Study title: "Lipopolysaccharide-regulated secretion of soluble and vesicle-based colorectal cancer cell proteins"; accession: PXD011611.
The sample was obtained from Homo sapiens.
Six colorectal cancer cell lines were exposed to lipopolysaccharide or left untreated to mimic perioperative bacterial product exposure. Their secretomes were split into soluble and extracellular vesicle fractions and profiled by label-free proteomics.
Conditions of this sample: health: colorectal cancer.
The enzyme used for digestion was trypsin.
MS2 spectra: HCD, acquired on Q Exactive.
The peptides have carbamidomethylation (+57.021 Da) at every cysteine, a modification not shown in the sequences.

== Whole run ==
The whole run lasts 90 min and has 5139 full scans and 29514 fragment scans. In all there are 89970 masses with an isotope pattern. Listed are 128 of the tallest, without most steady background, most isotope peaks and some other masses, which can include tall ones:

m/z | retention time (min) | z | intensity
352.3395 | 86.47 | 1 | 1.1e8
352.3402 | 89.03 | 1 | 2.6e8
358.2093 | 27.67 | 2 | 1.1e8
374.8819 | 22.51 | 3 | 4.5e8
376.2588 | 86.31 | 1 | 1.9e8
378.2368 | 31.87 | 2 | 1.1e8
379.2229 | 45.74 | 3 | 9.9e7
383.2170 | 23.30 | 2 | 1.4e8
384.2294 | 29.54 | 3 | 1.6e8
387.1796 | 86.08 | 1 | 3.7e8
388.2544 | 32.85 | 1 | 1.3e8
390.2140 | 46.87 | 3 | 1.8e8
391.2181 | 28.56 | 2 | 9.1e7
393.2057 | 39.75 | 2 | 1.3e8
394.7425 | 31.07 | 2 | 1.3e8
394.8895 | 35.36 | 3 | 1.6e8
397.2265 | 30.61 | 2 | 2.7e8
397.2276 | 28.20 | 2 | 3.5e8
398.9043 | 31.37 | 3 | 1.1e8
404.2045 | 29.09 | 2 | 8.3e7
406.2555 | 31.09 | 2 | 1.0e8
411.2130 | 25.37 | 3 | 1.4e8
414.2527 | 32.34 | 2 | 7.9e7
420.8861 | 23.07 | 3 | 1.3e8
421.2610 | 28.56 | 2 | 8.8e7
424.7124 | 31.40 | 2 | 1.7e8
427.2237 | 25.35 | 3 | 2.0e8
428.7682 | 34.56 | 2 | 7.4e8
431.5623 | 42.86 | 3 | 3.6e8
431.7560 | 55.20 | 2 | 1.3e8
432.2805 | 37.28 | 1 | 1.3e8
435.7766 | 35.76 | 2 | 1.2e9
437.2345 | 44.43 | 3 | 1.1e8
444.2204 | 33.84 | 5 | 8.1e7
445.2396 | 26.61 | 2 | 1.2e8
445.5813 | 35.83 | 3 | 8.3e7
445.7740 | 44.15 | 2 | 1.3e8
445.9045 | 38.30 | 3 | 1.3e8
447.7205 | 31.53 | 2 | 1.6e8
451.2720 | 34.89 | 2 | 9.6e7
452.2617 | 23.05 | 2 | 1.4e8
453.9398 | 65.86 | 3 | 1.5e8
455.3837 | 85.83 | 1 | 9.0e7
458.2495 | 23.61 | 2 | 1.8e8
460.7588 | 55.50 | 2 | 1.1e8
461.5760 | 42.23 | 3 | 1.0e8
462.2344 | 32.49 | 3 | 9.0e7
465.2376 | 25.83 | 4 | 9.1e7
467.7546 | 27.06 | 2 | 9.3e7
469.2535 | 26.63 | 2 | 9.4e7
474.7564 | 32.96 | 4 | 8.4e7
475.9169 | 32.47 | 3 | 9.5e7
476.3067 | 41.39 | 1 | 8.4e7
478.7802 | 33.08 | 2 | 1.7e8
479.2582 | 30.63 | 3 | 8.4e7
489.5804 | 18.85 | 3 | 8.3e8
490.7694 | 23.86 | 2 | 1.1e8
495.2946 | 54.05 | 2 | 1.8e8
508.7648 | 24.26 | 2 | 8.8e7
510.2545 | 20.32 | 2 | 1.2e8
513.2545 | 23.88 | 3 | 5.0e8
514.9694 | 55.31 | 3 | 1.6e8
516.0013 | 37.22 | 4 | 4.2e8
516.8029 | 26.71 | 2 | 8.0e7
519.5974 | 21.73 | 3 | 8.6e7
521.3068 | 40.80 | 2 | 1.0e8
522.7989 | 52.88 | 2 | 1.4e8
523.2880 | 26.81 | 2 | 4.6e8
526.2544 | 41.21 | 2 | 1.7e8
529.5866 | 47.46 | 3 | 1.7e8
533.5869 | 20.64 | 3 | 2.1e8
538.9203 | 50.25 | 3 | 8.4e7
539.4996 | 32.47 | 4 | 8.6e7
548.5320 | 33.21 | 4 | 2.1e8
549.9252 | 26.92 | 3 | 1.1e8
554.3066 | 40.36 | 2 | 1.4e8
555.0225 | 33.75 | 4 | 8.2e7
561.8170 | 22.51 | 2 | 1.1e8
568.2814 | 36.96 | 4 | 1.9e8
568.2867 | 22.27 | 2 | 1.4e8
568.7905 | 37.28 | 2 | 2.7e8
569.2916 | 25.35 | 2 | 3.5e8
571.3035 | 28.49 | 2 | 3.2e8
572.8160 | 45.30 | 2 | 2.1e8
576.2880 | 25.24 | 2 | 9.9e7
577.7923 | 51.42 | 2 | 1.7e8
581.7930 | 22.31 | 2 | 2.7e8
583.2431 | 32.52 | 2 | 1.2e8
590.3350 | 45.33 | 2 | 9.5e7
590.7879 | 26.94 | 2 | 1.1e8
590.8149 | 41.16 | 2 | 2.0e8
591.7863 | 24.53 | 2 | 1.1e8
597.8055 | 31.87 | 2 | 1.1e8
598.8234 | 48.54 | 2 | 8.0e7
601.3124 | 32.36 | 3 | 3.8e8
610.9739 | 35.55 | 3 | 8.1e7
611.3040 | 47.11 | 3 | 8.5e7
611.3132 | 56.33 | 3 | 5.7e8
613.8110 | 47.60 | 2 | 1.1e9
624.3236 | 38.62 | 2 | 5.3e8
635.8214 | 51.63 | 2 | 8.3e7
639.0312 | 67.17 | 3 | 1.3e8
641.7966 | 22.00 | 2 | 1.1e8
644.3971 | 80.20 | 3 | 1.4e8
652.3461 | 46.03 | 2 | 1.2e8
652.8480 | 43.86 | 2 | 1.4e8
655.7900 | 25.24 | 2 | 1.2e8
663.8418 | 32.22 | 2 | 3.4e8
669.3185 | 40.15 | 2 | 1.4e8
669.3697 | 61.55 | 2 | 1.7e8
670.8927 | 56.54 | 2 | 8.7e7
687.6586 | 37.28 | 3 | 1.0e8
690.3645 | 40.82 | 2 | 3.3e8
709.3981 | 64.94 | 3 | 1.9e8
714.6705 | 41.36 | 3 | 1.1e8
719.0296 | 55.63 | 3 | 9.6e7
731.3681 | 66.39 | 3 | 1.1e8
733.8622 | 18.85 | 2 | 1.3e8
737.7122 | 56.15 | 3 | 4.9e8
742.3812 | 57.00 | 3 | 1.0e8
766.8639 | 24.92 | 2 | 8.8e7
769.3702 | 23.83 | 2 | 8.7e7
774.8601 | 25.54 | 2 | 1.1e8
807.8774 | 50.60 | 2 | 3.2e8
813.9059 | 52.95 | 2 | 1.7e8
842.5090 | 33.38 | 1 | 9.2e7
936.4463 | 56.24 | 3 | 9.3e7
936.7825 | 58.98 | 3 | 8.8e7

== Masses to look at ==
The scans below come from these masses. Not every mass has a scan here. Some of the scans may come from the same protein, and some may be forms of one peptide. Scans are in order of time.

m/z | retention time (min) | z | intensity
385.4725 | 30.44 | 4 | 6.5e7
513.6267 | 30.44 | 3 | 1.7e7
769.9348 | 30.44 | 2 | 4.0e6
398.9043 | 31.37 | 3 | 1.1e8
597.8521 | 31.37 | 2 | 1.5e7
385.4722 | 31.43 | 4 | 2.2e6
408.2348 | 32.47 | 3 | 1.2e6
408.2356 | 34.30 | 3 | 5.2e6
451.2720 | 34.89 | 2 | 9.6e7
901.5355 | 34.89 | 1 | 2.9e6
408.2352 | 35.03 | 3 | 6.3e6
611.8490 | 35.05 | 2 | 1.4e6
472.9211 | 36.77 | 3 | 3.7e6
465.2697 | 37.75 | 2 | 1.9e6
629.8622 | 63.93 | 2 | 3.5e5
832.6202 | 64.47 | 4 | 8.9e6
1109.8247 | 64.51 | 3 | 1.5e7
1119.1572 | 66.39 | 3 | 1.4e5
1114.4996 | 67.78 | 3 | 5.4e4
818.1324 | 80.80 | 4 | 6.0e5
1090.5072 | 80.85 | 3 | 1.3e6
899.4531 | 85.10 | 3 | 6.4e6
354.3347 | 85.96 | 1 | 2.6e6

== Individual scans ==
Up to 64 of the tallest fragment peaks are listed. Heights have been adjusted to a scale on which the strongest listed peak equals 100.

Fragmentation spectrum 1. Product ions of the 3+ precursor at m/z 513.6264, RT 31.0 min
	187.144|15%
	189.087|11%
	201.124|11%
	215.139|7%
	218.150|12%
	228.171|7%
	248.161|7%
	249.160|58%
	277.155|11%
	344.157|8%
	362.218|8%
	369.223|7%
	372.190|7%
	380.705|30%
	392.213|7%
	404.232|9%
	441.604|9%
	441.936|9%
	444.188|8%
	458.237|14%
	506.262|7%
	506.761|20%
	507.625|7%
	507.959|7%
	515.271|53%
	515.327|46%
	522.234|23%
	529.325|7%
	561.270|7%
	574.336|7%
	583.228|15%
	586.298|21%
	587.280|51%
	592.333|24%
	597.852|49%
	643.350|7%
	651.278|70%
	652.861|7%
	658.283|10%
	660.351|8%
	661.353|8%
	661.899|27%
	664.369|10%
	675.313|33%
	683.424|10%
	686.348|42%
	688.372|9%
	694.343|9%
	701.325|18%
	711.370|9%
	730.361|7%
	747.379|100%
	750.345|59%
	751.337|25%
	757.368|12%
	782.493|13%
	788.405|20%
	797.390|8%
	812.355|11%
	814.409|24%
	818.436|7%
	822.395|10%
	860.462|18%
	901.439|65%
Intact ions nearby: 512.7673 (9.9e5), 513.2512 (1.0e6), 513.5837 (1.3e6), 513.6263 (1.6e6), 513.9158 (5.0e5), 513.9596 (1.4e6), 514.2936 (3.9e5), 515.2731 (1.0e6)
Suggested sequence: SEKHRLPVSLSSAK
Probability correct: 0.90
Runners-up: none found
Fragment assignments: 597.852 y11(2+), 661.899 y12(2+), 592.333 y6, 218.150 y2, 189.087 a2, 201.124 y2-NH3, 441.936 y12(3+) M+1, 688.372 b13-NH3(2+), 441.604 y12(3+), 661.353 b12(2+), 529.325 y10(2+), 507.959 precursor-NH3(3+), 507.625 precursor-H2O(3+), 392.213 y4, 574.336 b10(2+), 652.861 b12-NH3(2+)
Another precursor seems to contribute: VKEGM[Oxidation]NIVEAM[Oxidation]ER/3 at m/z 513.25, with 228.171 b2, 522.234 y4, 561.270 b5, 651.278 y5, 675.313 b6, 750.345 y6

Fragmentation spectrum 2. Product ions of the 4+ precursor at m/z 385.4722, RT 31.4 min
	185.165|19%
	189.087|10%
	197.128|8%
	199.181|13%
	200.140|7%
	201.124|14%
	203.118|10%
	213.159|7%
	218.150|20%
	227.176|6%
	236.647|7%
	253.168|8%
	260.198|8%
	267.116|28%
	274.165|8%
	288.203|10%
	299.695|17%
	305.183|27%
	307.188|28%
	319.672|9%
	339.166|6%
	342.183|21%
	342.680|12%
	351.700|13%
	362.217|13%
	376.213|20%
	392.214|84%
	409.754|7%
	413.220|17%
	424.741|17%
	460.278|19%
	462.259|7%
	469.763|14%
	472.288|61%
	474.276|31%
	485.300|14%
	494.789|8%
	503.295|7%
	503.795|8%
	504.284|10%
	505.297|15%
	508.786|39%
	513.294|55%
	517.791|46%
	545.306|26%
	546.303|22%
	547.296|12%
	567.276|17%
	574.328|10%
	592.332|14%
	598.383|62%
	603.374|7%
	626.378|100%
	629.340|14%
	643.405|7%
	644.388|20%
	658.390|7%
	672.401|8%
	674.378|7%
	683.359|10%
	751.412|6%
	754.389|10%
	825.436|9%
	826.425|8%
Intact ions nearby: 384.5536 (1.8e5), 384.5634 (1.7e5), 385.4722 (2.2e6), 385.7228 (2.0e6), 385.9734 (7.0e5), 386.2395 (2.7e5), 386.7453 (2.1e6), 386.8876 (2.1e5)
The same neutral mass as scan 1, in a different charge state and at about the same time. Recurring here: scan 1's b10(2+), y2, y4 and y6.
Suggested sequence: SEKHRLPVSLSSAK
Probability correct: 0.99
Runners-up: none found
Fragment assignments: 392.214 y4, 517.791 b9(2+), 508.786 b9-H2O(2+), 474.276 b8(2+), 305.183 y3, 218.150 y2, 376.213 b6(2+), 424.741 b7(2+), 505.297 y5, 201.124 y2-NH3, 592.332 y6, 189.087 a2, 574.328 b10(2+), 319.672 b5(2+), 674.378 y7-NH3, 200.140 y2-H2O, 751.412 b6

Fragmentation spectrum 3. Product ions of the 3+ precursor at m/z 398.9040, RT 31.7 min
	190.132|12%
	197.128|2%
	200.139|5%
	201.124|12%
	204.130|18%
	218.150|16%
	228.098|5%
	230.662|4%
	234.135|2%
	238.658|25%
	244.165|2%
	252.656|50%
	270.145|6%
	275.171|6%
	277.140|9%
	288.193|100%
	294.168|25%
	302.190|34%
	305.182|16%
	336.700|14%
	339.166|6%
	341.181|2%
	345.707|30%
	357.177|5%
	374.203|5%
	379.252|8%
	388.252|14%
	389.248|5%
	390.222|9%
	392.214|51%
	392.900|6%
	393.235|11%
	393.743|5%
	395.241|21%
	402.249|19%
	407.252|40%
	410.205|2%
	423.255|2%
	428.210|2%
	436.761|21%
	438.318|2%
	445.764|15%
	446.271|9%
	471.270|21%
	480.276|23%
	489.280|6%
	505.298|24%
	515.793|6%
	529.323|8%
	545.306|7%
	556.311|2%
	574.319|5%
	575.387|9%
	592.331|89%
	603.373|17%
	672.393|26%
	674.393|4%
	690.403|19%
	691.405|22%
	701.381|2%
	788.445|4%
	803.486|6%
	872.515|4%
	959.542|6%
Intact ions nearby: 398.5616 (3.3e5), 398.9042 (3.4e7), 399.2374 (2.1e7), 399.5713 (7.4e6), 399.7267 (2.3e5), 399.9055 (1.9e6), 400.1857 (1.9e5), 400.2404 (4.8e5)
Relative to scan 1, the neutral mass is about 344.17 Da lighter. Recurring here: scan 1's y2, y4, y6 and y10(2+). Moved by the same mass, divided by the ion's charge: scan 1's b10(2+) to 402.249 (b7(2+) here), b12(2+) to 489.280 (b9(2+) here).
Suggested sequence: HRLPVSLSSAK
Probability correct: 0.99
Runners-up: none found
Fragment assignments: 592.331 y6, 392.214 y4, 252.656 b4(2+), 407.252 b3, 302.190 b5(2+), 345.707 b6(2+), 672.393 b6-H2O, 294.168 b2, 505.298 y5, 480.276 b9-H2O(2+), 691.405 y7, 436.761 b8-H2O(2+), 690.403 b6, 402.249 b7(2+), 204.130 b3(2+), 603.373 b5, 305.182 y3, 218.150 y2, 445.764 b8(2+), 336.700 b6-H2O(2+), 201.124 y2-NH3, 277.140 b2-NH3, 390.222 b3-NH3, 529.323 y10(2+), 959.542 b9-H2O, 515.793 b10-H2O(2+), 392.900 precursor-H2O(3+), 489.280 b9(2+), 803.486 b7, 574.319 y6-H2O, 200.139 y2-H2O, 374.203 y4-H2O, 872.515 b8-H2O, 788.445 y8, 197.128 int PV

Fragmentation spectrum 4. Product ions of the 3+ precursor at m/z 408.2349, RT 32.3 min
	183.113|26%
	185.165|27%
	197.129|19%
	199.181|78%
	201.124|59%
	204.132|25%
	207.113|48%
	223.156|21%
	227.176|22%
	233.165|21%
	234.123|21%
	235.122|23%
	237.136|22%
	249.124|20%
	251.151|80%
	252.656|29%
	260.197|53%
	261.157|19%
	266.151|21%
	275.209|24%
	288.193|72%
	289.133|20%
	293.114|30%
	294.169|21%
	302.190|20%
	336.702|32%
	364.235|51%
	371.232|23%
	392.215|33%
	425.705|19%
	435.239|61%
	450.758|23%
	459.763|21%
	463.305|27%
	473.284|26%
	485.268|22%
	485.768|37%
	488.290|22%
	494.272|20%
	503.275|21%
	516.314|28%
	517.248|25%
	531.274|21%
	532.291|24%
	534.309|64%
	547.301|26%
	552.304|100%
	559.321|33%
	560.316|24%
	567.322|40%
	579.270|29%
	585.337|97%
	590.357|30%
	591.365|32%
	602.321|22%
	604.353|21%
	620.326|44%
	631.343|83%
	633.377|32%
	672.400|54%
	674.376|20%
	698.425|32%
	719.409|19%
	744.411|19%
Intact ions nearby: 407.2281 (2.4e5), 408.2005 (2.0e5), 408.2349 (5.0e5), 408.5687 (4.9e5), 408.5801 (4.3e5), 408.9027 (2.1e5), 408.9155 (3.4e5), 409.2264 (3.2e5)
Compared with scan 3, the neutral mass is about 27.99 Da heavier. Recurring here: that scan's b2, b3(2+), b4(2+), b5(2+) and y4. Moved by the same mass, divided by the ion's charge: scan 3's b8(2+) to 459.763, b9(2+) to 503.275, y6 to 620.326.
Suggested sequence: HRLPVS[Formyl]LSSAK
Probability correct: 0.60
Runners-up: HRLPVSLS[Formyl]SAK [0.20]; another sequence or form [0.20]
The fragments leave the site open.
Fragment assignments (top candidate): 534.309 y10-H2O(2+), 201.124 y2-NH3, 620.326 y6, 392.215 y4, 252.656 b4(2+), 204.132 b3(2+), 450.758 b8-H2O(2+), 602.321 y6-H2O, 459.763 b8(2+), 294.169 b2, 503.275 b9(2+), 494.272 b9-H2O(2+), 302.190 b5(2+)

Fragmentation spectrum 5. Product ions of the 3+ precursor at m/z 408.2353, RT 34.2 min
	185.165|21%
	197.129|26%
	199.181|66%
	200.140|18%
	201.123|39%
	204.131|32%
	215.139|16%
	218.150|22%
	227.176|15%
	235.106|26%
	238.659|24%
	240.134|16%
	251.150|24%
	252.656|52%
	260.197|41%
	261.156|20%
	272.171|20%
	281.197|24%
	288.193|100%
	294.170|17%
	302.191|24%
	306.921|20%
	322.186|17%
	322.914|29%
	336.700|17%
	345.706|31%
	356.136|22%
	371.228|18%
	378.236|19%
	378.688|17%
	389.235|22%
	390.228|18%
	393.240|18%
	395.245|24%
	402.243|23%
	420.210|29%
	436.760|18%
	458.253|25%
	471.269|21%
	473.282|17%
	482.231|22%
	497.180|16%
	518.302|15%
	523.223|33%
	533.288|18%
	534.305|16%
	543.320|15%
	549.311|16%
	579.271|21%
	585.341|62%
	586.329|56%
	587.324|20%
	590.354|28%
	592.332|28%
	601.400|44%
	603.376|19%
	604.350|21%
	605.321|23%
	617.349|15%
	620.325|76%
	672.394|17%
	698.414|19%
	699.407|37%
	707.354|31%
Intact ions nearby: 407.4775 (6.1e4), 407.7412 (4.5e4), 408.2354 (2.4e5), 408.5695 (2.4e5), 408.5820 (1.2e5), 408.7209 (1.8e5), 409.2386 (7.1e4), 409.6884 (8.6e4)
Suggested sequence: HRLPVSLS[Formyl]SAK
Probability correct: 0.50
Runners-up: HRLPVSLSS[Formyl]AK [0.40]
The fragments leave the site open.
Fragment assignments (top candidate): 620.325 y6, 252.656 b4(2+), 201.123 y2-NH3, 204.131 b3(2+), 345.706 b6(2+), 420.210 y4, 302.191 b5(2+), 402.243 b7(2+), 218.150 y2, 389.235 b3-H2O, 603.376 b5, 390.228 b3-NH3, 393.240 b7-H2O(2+), 533.288 y5, 200.140 y2-H2O, 294.170 b2, 336.700 b6-H2O(2+), 672.394 b6-H2O, 543.320 y10(2+)

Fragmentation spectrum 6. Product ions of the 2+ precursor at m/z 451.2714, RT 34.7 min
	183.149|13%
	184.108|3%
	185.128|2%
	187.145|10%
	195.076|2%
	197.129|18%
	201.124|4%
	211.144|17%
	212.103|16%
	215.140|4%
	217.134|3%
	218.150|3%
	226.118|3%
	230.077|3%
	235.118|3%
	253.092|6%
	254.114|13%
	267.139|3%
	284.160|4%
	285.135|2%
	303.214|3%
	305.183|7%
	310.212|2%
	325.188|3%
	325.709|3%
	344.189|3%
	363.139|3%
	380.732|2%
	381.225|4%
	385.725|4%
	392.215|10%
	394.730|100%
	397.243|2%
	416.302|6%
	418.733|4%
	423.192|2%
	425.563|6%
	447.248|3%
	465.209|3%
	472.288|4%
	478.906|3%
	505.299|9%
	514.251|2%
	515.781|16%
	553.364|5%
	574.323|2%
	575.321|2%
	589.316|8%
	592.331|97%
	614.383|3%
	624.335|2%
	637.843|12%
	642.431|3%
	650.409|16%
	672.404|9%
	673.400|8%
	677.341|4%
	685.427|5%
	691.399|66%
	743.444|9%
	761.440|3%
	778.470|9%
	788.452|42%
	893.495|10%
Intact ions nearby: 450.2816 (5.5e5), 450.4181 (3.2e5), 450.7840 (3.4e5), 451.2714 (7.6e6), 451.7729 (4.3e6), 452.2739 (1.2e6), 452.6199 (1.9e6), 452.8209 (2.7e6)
Relative to scan 3, the neutral mass is about 293.16 Da lighter. Shared peaks include that scan's y2, y3, y4, y5, y6, y7 and y8. Shifted by that mass: that scan's b5 to 310.212 (b3 here), b6 to 397.243 (b4 here).
Suggested sequence: LPVSLSSAK
Probability correct: 0.99
Runners-up: none found
Fragment assignments: 394.730 y8(2+), 592.331 y6, 691.399 y7, 788.452 y8, 197.129 int PV, 211.144 b2, 183.149 a2, 392.215 y4, 505.299 y5, 305.183 y3, 385.725 y8-H2O(2+), 201.124 y2-NH3, 284.160 int PVS, 218.150 y2, 397.243 b4, 574.323 y6-H2O, 310.212 b3

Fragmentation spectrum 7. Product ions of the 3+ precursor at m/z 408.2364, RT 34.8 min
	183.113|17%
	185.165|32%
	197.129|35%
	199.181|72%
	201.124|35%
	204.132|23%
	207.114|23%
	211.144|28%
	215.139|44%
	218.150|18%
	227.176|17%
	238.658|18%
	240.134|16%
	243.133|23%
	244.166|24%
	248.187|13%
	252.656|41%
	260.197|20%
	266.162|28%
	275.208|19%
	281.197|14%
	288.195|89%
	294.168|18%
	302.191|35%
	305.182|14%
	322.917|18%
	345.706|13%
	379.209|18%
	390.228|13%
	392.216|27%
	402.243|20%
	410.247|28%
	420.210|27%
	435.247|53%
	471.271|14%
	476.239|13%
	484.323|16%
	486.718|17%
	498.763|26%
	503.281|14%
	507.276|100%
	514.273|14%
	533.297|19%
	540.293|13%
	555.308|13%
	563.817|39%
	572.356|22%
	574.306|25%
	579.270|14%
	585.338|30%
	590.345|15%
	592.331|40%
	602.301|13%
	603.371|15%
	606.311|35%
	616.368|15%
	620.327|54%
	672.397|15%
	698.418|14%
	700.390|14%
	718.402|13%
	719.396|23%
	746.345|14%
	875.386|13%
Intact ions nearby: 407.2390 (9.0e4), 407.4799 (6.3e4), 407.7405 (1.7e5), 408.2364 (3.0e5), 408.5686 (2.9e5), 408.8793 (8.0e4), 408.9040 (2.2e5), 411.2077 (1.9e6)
Against scan 3, the neutral mass is about 28.00 Da heavier. Recurring here: that scan's b3(2+), b4(2+), b5, b5(2+), b6(2+), b7(2+), y2 and y3. Moved by the same mass, divided by the ion's charge: scan 3's b9(2+) to 503.281, y4 to 420.210, y5 to 533.297, y6 to 620.327, y7 to 719.396.
Suggested sequence: HRLPVSLS[Formyl]SAK
Probability correct: 0.75
Runners-up: HRLPVSLSS[Formyl]AK [0.05]; HRLPVS[Formyl]LSSAK [0.05]
The fragments leave the site open.
Fragment assignments (top candidate): 620.327 y6, 252.656 b4(2+), 302.191 b5(2+), 201.124 y2-NH3, 420.210 y4, 204.132 b3(2+), 719.396 y7, 402.243 b7(2+), 533.297 y5, 218.150 y2, 294.168 b2, 603.371 b5, 672.397 b6-H2O, 305.182 y3, 503.281 b9(2+), 345.706 b6(2+), 390.228 b3-NH3

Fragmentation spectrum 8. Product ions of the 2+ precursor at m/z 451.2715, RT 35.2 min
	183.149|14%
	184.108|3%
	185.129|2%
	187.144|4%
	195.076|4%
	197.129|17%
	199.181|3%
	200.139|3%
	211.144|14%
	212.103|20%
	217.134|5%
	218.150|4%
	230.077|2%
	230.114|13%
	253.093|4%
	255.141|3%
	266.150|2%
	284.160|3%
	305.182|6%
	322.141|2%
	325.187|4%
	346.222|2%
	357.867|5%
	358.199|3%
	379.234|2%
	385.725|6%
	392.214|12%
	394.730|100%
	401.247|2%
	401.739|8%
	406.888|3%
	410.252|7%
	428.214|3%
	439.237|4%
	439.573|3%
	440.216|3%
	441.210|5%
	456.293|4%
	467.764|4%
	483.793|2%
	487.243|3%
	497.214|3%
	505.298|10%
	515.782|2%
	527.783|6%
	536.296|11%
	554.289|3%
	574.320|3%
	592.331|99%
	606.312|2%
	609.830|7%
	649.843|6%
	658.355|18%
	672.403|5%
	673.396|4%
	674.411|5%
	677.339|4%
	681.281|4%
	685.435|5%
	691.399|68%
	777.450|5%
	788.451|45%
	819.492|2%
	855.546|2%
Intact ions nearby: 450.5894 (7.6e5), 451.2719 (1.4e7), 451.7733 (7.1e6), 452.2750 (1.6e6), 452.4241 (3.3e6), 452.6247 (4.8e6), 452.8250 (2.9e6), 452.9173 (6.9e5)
The same precursor as scan 6. The peaks in common include scan 6's y2, y3, y4, y5, y6, y7, y8 and y8(2+).
Suggested sequence: LPVSLSSAK
Probability correct: 0.99
Runners-up: none found
Fragment assignments: 394.730 y8(2+), 592.331 y6, 691.399 y7, 788.451 y8, 197.129 int PV, 211.144 b2, 183.149 a2, 392.214 y4, 505.298 y5, 385.725 y8-H2O(2+), 305.182 y3, 218.150 y2, 284.160 int PVS, 574.320 y6-H2O, 200.139 y2-H2O, 266.150 int PVS-H2O, 379.234 b4-H2O

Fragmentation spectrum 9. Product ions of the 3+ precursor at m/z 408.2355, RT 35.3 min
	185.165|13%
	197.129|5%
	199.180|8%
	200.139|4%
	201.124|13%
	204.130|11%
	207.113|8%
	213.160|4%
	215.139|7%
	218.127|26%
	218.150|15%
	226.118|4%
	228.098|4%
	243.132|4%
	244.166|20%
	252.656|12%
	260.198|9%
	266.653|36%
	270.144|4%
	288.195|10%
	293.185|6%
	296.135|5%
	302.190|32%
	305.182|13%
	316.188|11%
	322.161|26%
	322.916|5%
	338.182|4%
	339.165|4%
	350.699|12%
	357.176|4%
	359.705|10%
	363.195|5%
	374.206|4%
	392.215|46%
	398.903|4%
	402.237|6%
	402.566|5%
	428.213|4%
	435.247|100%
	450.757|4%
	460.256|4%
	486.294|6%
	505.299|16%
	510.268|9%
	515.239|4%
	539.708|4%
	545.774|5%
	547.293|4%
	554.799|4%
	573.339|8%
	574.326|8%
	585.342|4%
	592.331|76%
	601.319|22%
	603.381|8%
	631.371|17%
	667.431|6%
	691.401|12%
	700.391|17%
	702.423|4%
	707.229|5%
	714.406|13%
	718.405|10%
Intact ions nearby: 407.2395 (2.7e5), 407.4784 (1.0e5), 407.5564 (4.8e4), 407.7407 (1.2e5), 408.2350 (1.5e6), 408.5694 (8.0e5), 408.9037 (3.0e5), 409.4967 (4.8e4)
Compared with scan 3, the neutral mass is about 27.99 Da heavier. Shared peaks include scan 3's y2, y3, y4, y5, y6 and y7. Shifted by that mass, divided by the ion's charge: scan 3's b2 to 322.161, b3 to 435.247, b3(2+) to 218.127, b4(2+) to 266.653, b5 to 631.371.
Suggested sequence: [Formyl]-HRLPVSLSSAK
Probability correct: 0.85
Runners-up: another sequence or form [0.15]
Fragment assignments: 435.247 b3, 592.331 y6, 392.215 y4, 266.653 b4(2+), 322.161 b2, 218.127 b3(2+), 700.391 b6-H2O, 631.371 b5, 505.299 y5, 218.150 y2, 305.182 y3, 201.124 y2-NH3, 350.699 b6-H2O(2+), 691.401 y7, 316.188 b5(2+), 718.405 b6, 359.705 b6(2+), 574.326 y6-H2O, 197.129 int PV, 374.206 y4-H2O, 200.139 y2-H2O, 450.757 b8-H2O(2+)

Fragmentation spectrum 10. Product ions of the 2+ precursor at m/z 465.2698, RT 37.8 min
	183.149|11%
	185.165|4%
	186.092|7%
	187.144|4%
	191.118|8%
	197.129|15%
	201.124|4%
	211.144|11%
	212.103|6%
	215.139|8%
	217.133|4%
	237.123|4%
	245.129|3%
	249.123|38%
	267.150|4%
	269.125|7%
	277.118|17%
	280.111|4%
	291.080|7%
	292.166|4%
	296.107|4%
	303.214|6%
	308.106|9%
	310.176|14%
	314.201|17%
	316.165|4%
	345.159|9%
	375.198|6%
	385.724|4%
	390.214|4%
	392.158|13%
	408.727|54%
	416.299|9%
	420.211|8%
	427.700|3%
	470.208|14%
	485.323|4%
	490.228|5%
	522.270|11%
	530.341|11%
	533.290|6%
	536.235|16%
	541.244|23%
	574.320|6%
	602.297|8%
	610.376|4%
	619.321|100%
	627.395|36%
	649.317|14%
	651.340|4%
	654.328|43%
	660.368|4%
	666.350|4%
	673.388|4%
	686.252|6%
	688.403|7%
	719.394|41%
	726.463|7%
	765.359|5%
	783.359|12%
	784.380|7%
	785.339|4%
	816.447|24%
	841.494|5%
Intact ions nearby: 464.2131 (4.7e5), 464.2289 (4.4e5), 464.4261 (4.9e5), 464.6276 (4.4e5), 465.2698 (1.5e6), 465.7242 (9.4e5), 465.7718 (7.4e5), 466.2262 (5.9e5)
Suggested sequence: LPVSLS[Formyl]SAK
Probability correct: 0.50
Runners-up: LPVSLSS[Formyl]AK [0.40]
The fragments leave the site open.
Fragment assignments (top candidate): 408.727 y8(2+), 719.394 y7, 816.447 y8, 211.144 b2, 183.149 a2, 420.211 y4, 533.290 y5, 267.150 y5(2+), 201.124 y2-NH3

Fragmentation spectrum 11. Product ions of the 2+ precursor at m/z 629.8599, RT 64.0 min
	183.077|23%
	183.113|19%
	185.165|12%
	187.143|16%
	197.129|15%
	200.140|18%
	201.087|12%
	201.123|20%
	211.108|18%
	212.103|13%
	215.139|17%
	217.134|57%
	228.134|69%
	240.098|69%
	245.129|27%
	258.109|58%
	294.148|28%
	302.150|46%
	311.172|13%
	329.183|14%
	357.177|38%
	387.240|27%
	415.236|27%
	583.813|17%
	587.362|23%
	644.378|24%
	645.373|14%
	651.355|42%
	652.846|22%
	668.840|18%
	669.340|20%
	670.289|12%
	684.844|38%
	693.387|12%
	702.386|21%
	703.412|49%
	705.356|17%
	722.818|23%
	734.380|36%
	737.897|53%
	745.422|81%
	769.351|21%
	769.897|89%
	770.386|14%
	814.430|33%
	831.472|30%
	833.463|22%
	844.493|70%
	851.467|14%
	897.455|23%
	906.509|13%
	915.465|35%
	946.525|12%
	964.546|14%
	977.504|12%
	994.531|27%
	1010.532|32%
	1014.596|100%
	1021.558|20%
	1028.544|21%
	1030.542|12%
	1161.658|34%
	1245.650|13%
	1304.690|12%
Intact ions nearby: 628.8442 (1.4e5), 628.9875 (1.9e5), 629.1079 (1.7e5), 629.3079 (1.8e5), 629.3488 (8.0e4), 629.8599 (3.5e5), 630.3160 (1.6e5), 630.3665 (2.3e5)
Suggested sequence: PFGLVTGLEAVR
Probability correct: 0.99
Runners-up: none found
Fragment assignments: 1014.596 y10, 745.422 y7, 844.493 y8, 217.134 a2, 302.150 b3, 1161.658 y11, 415.236 b4, 387.240 a4, 245.129 b2, 644.378 y6

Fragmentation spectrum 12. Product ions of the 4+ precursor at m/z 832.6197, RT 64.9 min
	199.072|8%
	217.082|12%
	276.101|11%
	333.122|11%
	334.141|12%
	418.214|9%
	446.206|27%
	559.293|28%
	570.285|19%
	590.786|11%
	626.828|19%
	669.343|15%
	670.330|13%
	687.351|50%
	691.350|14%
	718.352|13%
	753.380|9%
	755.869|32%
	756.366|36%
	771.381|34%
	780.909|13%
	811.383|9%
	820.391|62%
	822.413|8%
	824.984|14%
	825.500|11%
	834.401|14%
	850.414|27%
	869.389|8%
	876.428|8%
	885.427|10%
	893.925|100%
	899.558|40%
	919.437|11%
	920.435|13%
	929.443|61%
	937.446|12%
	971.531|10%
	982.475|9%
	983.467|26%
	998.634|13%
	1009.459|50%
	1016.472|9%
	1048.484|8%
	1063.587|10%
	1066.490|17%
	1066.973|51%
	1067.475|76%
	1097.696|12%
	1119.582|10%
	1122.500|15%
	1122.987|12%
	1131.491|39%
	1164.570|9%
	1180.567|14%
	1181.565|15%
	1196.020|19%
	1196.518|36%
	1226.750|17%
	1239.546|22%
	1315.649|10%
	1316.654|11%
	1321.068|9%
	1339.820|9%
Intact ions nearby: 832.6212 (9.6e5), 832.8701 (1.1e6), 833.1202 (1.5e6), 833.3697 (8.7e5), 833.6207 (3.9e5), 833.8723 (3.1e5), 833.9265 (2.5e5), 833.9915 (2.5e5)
Suggested sequence: M[Oxidation]QGLLQYSEEDCAFEEEIRPDGYNVYR
Probability correct: 0.99
Runners-up: none found
Fragment assignments: 893.925 y14(2+), 1067.475 y17(2+) M+1, 820.391 y13(2+), 929.443 y15(2+), 1066.973 y17(2+), 687.351 b6, 1009.459 y16(2+), 1131.491 y18(2+), 756.366 y12(2+) M+1, 1196.518 y19(2+) M+1, 771.381 y6, 755.869 y12(2+), 559.293 b5, 850.414 b7, 446.206 b4, 983.467 y8, 626.828 y10(2+), 1196.020 y19(2+), 570.285 y9(2+), 1066.490 b9, 1122.500 y18-H2O(2+), 669.343 b6-H2O, 691.350 y11(2+), 670.330 b6-NH3, 937.446 b8, 217.082 int SE, 1122.987 y18-NH3(2+), 333.122 b3, 276.101 b2, 919.437 b8-H2O, 811.383 y13-H2O(2+), 418.214 a4, 1321.068 y21(2+), 869.389 y7-NH3, 199.072 int SE-H2O, 1048.484 b9-H2O

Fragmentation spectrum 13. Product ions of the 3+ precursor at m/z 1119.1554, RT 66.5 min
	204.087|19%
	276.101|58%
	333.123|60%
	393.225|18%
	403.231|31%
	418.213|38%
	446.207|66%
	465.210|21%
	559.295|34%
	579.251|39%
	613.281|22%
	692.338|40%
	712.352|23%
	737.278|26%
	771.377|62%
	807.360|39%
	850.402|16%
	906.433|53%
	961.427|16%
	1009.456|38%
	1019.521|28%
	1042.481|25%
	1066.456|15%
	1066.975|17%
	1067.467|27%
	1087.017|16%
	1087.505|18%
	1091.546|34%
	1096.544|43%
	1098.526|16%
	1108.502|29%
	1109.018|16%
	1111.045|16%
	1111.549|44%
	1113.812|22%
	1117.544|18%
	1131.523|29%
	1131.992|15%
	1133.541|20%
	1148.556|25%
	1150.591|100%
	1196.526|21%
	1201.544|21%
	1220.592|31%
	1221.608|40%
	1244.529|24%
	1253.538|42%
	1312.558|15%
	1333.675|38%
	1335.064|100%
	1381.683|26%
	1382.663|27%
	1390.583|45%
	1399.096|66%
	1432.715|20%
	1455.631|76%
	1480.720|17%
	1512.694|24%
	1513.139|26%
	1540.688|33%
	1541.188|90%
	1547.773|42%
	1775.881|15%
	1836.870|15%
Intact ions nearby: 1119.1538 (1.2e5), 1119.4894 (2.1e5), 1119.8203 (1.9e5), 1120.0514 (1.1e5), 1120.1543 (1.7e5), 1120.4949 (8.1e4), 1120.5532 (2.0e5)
Suggested sequence: M[Oxidation]QGLLQYS[Formyl]EEDCAFEEEIRPDGYNVYR
Probability correct: 0.40
Runners-up: another sequence or form [0.60]
Fragment assignments: 1335.064 y21(2+), 1541.188 y25(2+) M+1, 1455.631 y23(2+), 1399.096 y22(2+), 446.207 b4, 771.377 y6, 333.123 b3, 276.101 b2, 1390.583 y22-NH3(2+), 1253.538 y20(2+), 1009.456 y16(2+), 418.213 a4, 559.295 b5, 1540.688 y25(2+), 1381.683 y11, 1244.529 y20-H2O(2+), 1066.975 y17(2+), 850.402 b7, 1312.558 b22-H2O(2+)

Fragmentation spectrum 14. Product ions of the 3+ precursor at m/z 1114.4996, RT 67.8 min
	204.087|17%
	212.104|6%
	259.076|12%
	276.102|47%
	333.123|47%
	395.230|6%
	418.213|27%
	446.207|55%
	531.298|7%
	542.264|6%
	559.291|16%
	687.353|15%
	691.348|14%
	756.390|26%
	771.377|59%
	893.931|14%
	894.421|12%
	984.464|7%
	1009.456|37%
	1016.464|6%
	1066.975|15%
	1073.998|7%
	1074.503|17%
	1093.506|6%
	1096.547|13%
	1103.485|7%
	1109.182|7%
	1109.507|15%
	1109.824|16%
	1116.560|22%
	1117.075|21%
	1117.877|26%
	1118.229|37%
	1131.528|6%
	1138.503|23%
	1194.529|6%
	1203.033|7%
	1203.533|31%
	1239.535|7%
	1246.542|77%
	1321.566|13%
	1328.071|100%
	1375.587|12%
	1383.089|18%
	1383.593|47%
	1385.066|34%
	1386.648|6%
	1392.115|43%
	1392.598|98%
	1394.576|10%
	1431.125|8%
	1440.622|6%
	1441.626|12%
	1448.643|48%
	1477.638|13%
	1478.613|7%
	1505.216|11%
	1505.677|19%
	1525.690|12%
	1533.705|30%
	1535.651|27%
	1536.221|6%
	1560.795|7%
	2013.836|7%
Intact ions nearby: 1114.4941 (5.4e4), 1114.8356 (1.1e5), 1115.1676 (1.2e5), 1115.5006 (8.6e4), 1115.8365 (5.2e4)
Relative to scan 12, this peptide measures about 14.03 Da heavier. Recurring here: scan 12's b4, b5, b6, y6, y11(2+), y14(2+), y16(2+) and y17(2+). Shifted by that mass, divided by the ion's charge: scan 12's y18(2+) to 1138.503, y19(2+) to 1203.033, y21(2+) to 1328.071.
Suggested sequence: M[Oxidation]QGLLQYSEE[Methyl]DCAFEEEIRPDGYNVYR
Probability correct: 0.85
Runners-up: another sequence or form [0.15]
Fragment assignments: 1328.071 y21(2+), 1246.542 y20(2+), 771.377 y6, 446.207 b4, 1448.643 y23(2+), 1383.593 y22-NH3(2+), 333.123 b3, 276.102 b2, 1392.115 y22(2+), 1009.456 y16(2+), 1533.705 y25(2+), 418.213 a4, 1138.503 y18(2+), 1383.089 y22-H2O(2+), 559.291 b5, 1066.975 y17(2+), 687.353 b6, 893.931 y14(2+), 691.348 y11(2+), 259.076 b2-NH3, 1203.033 y19(2+), 531.298 a5, 212.104 b2-CH4SO, 542.264 b5-NH3

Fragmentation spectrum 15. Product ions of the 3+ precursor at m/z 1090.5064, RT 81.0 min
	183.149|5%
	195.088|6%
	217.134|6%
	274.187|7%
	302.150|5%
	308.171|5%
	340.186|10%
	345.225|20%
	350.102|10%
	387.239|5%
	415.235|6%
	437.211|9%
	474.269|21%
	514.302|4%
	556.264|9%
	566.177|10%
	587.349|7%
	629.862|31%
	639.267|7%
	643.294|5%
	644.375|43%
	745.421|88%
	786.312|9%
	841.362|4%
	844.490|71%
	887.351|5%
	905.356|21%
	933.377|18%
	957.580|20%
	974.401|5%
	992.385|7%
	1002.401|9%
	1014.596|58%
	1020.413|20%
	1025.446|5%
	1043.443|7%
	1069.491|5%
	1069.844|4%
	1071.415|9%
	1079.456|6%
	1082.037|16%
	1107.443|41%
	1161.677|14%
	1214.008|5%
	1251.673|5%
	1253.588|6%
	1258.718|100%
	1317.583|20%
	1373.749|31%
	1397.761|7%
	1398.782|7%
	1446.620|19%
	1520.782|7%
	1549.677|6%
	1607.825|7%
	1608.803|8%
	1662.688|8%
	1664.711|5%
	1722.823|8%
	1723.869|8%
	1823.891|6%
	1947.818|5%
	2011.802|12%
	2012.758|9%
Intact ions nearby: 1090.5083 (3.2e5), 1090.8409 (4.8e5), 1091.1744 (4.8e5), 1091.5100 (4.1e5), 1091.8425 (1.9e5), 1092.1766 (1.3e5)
Compared with scan 11, this peptide measures about 2010.79 Da heavier. The peaks in common include that scan's y6, y7, y8, y10 and y11.
Suggested sequence: GHLESDM[Oxidation]FSSPLETDSM[Oxidation]DPFGLVTGLEAVR
Probability correct: 0.99
Runners-up: none found
Fragment assignments: 1258.718 y12, 745.421 y7, 844.490 y8, 1014.596 y10, 644.375 y6, 1107.443 b10, 629.862 y12(2+), 1373.749 y13, 474.269 y4, 1317.583 b12, 957.580 y9, 1020.413 b9, 345.225 y3, 1446.620 b13, 933.377 b8, 1082.037 y20(2+), 1161.677 y11, 2011.802 b18, 340.186 int PLE, 350.102 int SDM[Oxidation], 1002.401 b9-H2O, 786.312 b7, 437.211 b4, 556.264 int PLETD, 1662.688 b15, 1722.823 y16, 1607.825 y15, 587.349 y5, 639.267 b6, 1520.782 y14, 274.187 y2, 1043.443 b10-CH4SO, 415.235 int PFGL, 195.088 b2, 1823.891 y17, 1253.588 b12-CH4SO, 308.171 b3, 302.150 int PFG, 643.294 int PLETDS, 514.302 int PFGLV

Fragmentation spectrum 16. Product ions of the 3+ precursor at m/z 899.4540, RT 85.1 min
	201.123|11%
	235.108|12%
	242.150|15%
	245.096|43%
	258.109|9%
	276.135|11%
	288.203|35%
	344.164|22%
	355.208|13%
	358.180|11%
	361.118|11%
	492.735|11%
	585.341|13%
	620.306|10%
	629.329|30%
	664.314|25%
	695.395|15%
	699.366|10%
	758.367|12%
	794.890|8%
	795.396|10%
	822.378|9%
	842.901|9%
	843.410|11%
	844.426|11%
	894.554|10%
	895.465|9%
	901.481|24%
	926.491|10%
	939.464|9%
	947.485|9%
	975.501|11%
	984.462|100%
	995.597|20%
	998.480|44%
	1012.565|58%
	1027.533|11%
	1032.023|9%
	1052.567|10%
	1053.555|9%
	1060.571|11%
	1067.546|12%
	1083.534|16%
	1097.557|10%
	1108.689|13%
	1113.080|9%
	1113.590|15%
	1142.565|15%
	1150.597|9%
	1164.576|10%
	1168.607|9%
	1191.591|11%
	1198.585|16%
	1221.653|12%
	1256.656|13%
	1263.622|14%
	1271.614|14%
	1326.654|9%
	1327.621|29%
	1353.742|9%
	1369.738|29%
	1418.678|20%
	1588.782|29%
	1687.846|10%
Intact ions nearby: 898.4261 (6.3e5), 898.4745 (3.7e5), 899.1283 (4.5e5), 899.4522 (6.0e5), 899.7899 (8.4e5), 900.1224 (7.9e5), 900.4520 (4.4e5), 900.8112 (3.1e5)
Suggested sequence: GFLPLSHFLPM[Oxidation]LPM[Oxidation]VPEEPEDLR
Probability correct: 0.90
Runners-up: none found
Fragment assignments: 984.462 y8, 1012.565 b9, 288.203 y2, 629.329 y5, 1327.621 y11, 1369.738 b12, 664.314 y11(2+), 344.164 int PM[Oxidation]V, 1083.534 y9, 1263.622 y11-CH4SO, 1256.656 b11, 758.367 y6, 843.410 y14(2+) M+1, 492.735 y8(2+), 358.180 int LPM[Oxidation], 842.901 y14(2+)

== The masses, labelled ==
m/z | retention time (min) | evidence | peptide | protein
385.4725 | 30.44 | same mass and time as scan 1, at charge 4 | SEKHRLPVSLSSAK | FGF19
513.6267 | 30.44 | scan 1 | SEKHRLPVSLSSAK | FGF19
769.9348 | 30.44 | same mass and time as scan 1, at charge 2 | SEKHRLPVSLSSAK | FGF19
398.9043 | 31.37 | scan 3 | HRLPVSLSSAK | FGF19
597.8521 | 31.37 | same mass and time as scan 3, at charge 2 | HRLPVSLSSAK | FGF19
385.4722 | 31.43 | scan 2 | SEKHRLPVSLSSAK | FGF19
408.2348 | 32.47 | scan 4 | HRLPVS[Formyl]LSSAK (uncertain) | FGF19, if the peptide is right
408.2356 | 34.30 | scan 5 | HRLPVSLS[Formyl]SAK (site uncertain) | FGF19
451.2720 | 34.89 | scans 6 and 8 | LPVSLSSAK | FGF19
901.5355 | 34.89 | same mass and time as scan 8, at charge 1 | LPVSLSSAK | FGF19
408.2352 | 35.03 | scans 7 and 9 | [Formyl]-HRLPVSLSSAK | FGF19
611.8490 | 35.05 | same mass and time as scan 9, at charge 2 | [Formyl]-HRLPVSLSSAK | FGF19
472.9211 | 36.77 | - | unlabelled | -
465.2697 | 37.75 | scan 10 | LPVSLS[Formyl]SAK (site uncertain) | FGF19
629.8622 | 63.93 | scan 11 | PFGLVTGLEAVR | FGF19
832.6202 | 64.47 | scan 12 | M[Oxidation]QGLLQYSEEDCAFEEEIRPDGYNVYR | FGF19
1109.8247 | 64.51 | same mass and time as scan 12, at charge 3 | M[Oxidation]QGLLQYSEEDCAFEEEIRPDGYNVYR | FGF19
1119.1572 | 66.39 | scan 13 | M[Oxidation]QGLLQYS[Formyl]EEDCAFEEEIRPDGYNVYR (only a guess) | FGF19, if the peptide is right
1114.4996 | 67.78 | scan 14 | M[Oxidation]QGLLQYSEE[Methyl]DCAFEEEIRPDGYNVYR | FGF19
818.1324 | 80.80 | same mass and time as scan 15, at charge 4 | GHLESDM[Oxidation]FSSPLETDSM[Oxidation]DPFGLVTGLEAVR | FGF19
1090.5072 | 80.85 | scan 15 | GHLESDM[Oxidation]FSSPLETDSM[Oxidation]DPFGLVTGLEAVR | FGF19
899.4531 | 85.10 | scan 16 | GFLPLSHFLPM[Oxidation]LPM[Oxidation]VPEEPEDLR | FGF19
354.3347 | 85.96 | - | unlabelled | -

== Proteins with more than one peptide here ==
- Scans 1, 2, 3, 5, 6, 7, 8, 9, 10, 11, 12, 14, 15 and 16: 7 peptides of Fibroblast growth factor 19 (FGF19, O95750). These scans cover residues 109-149 and 158-210 of its 216 residues. Scans 4 and 13 may belong here too.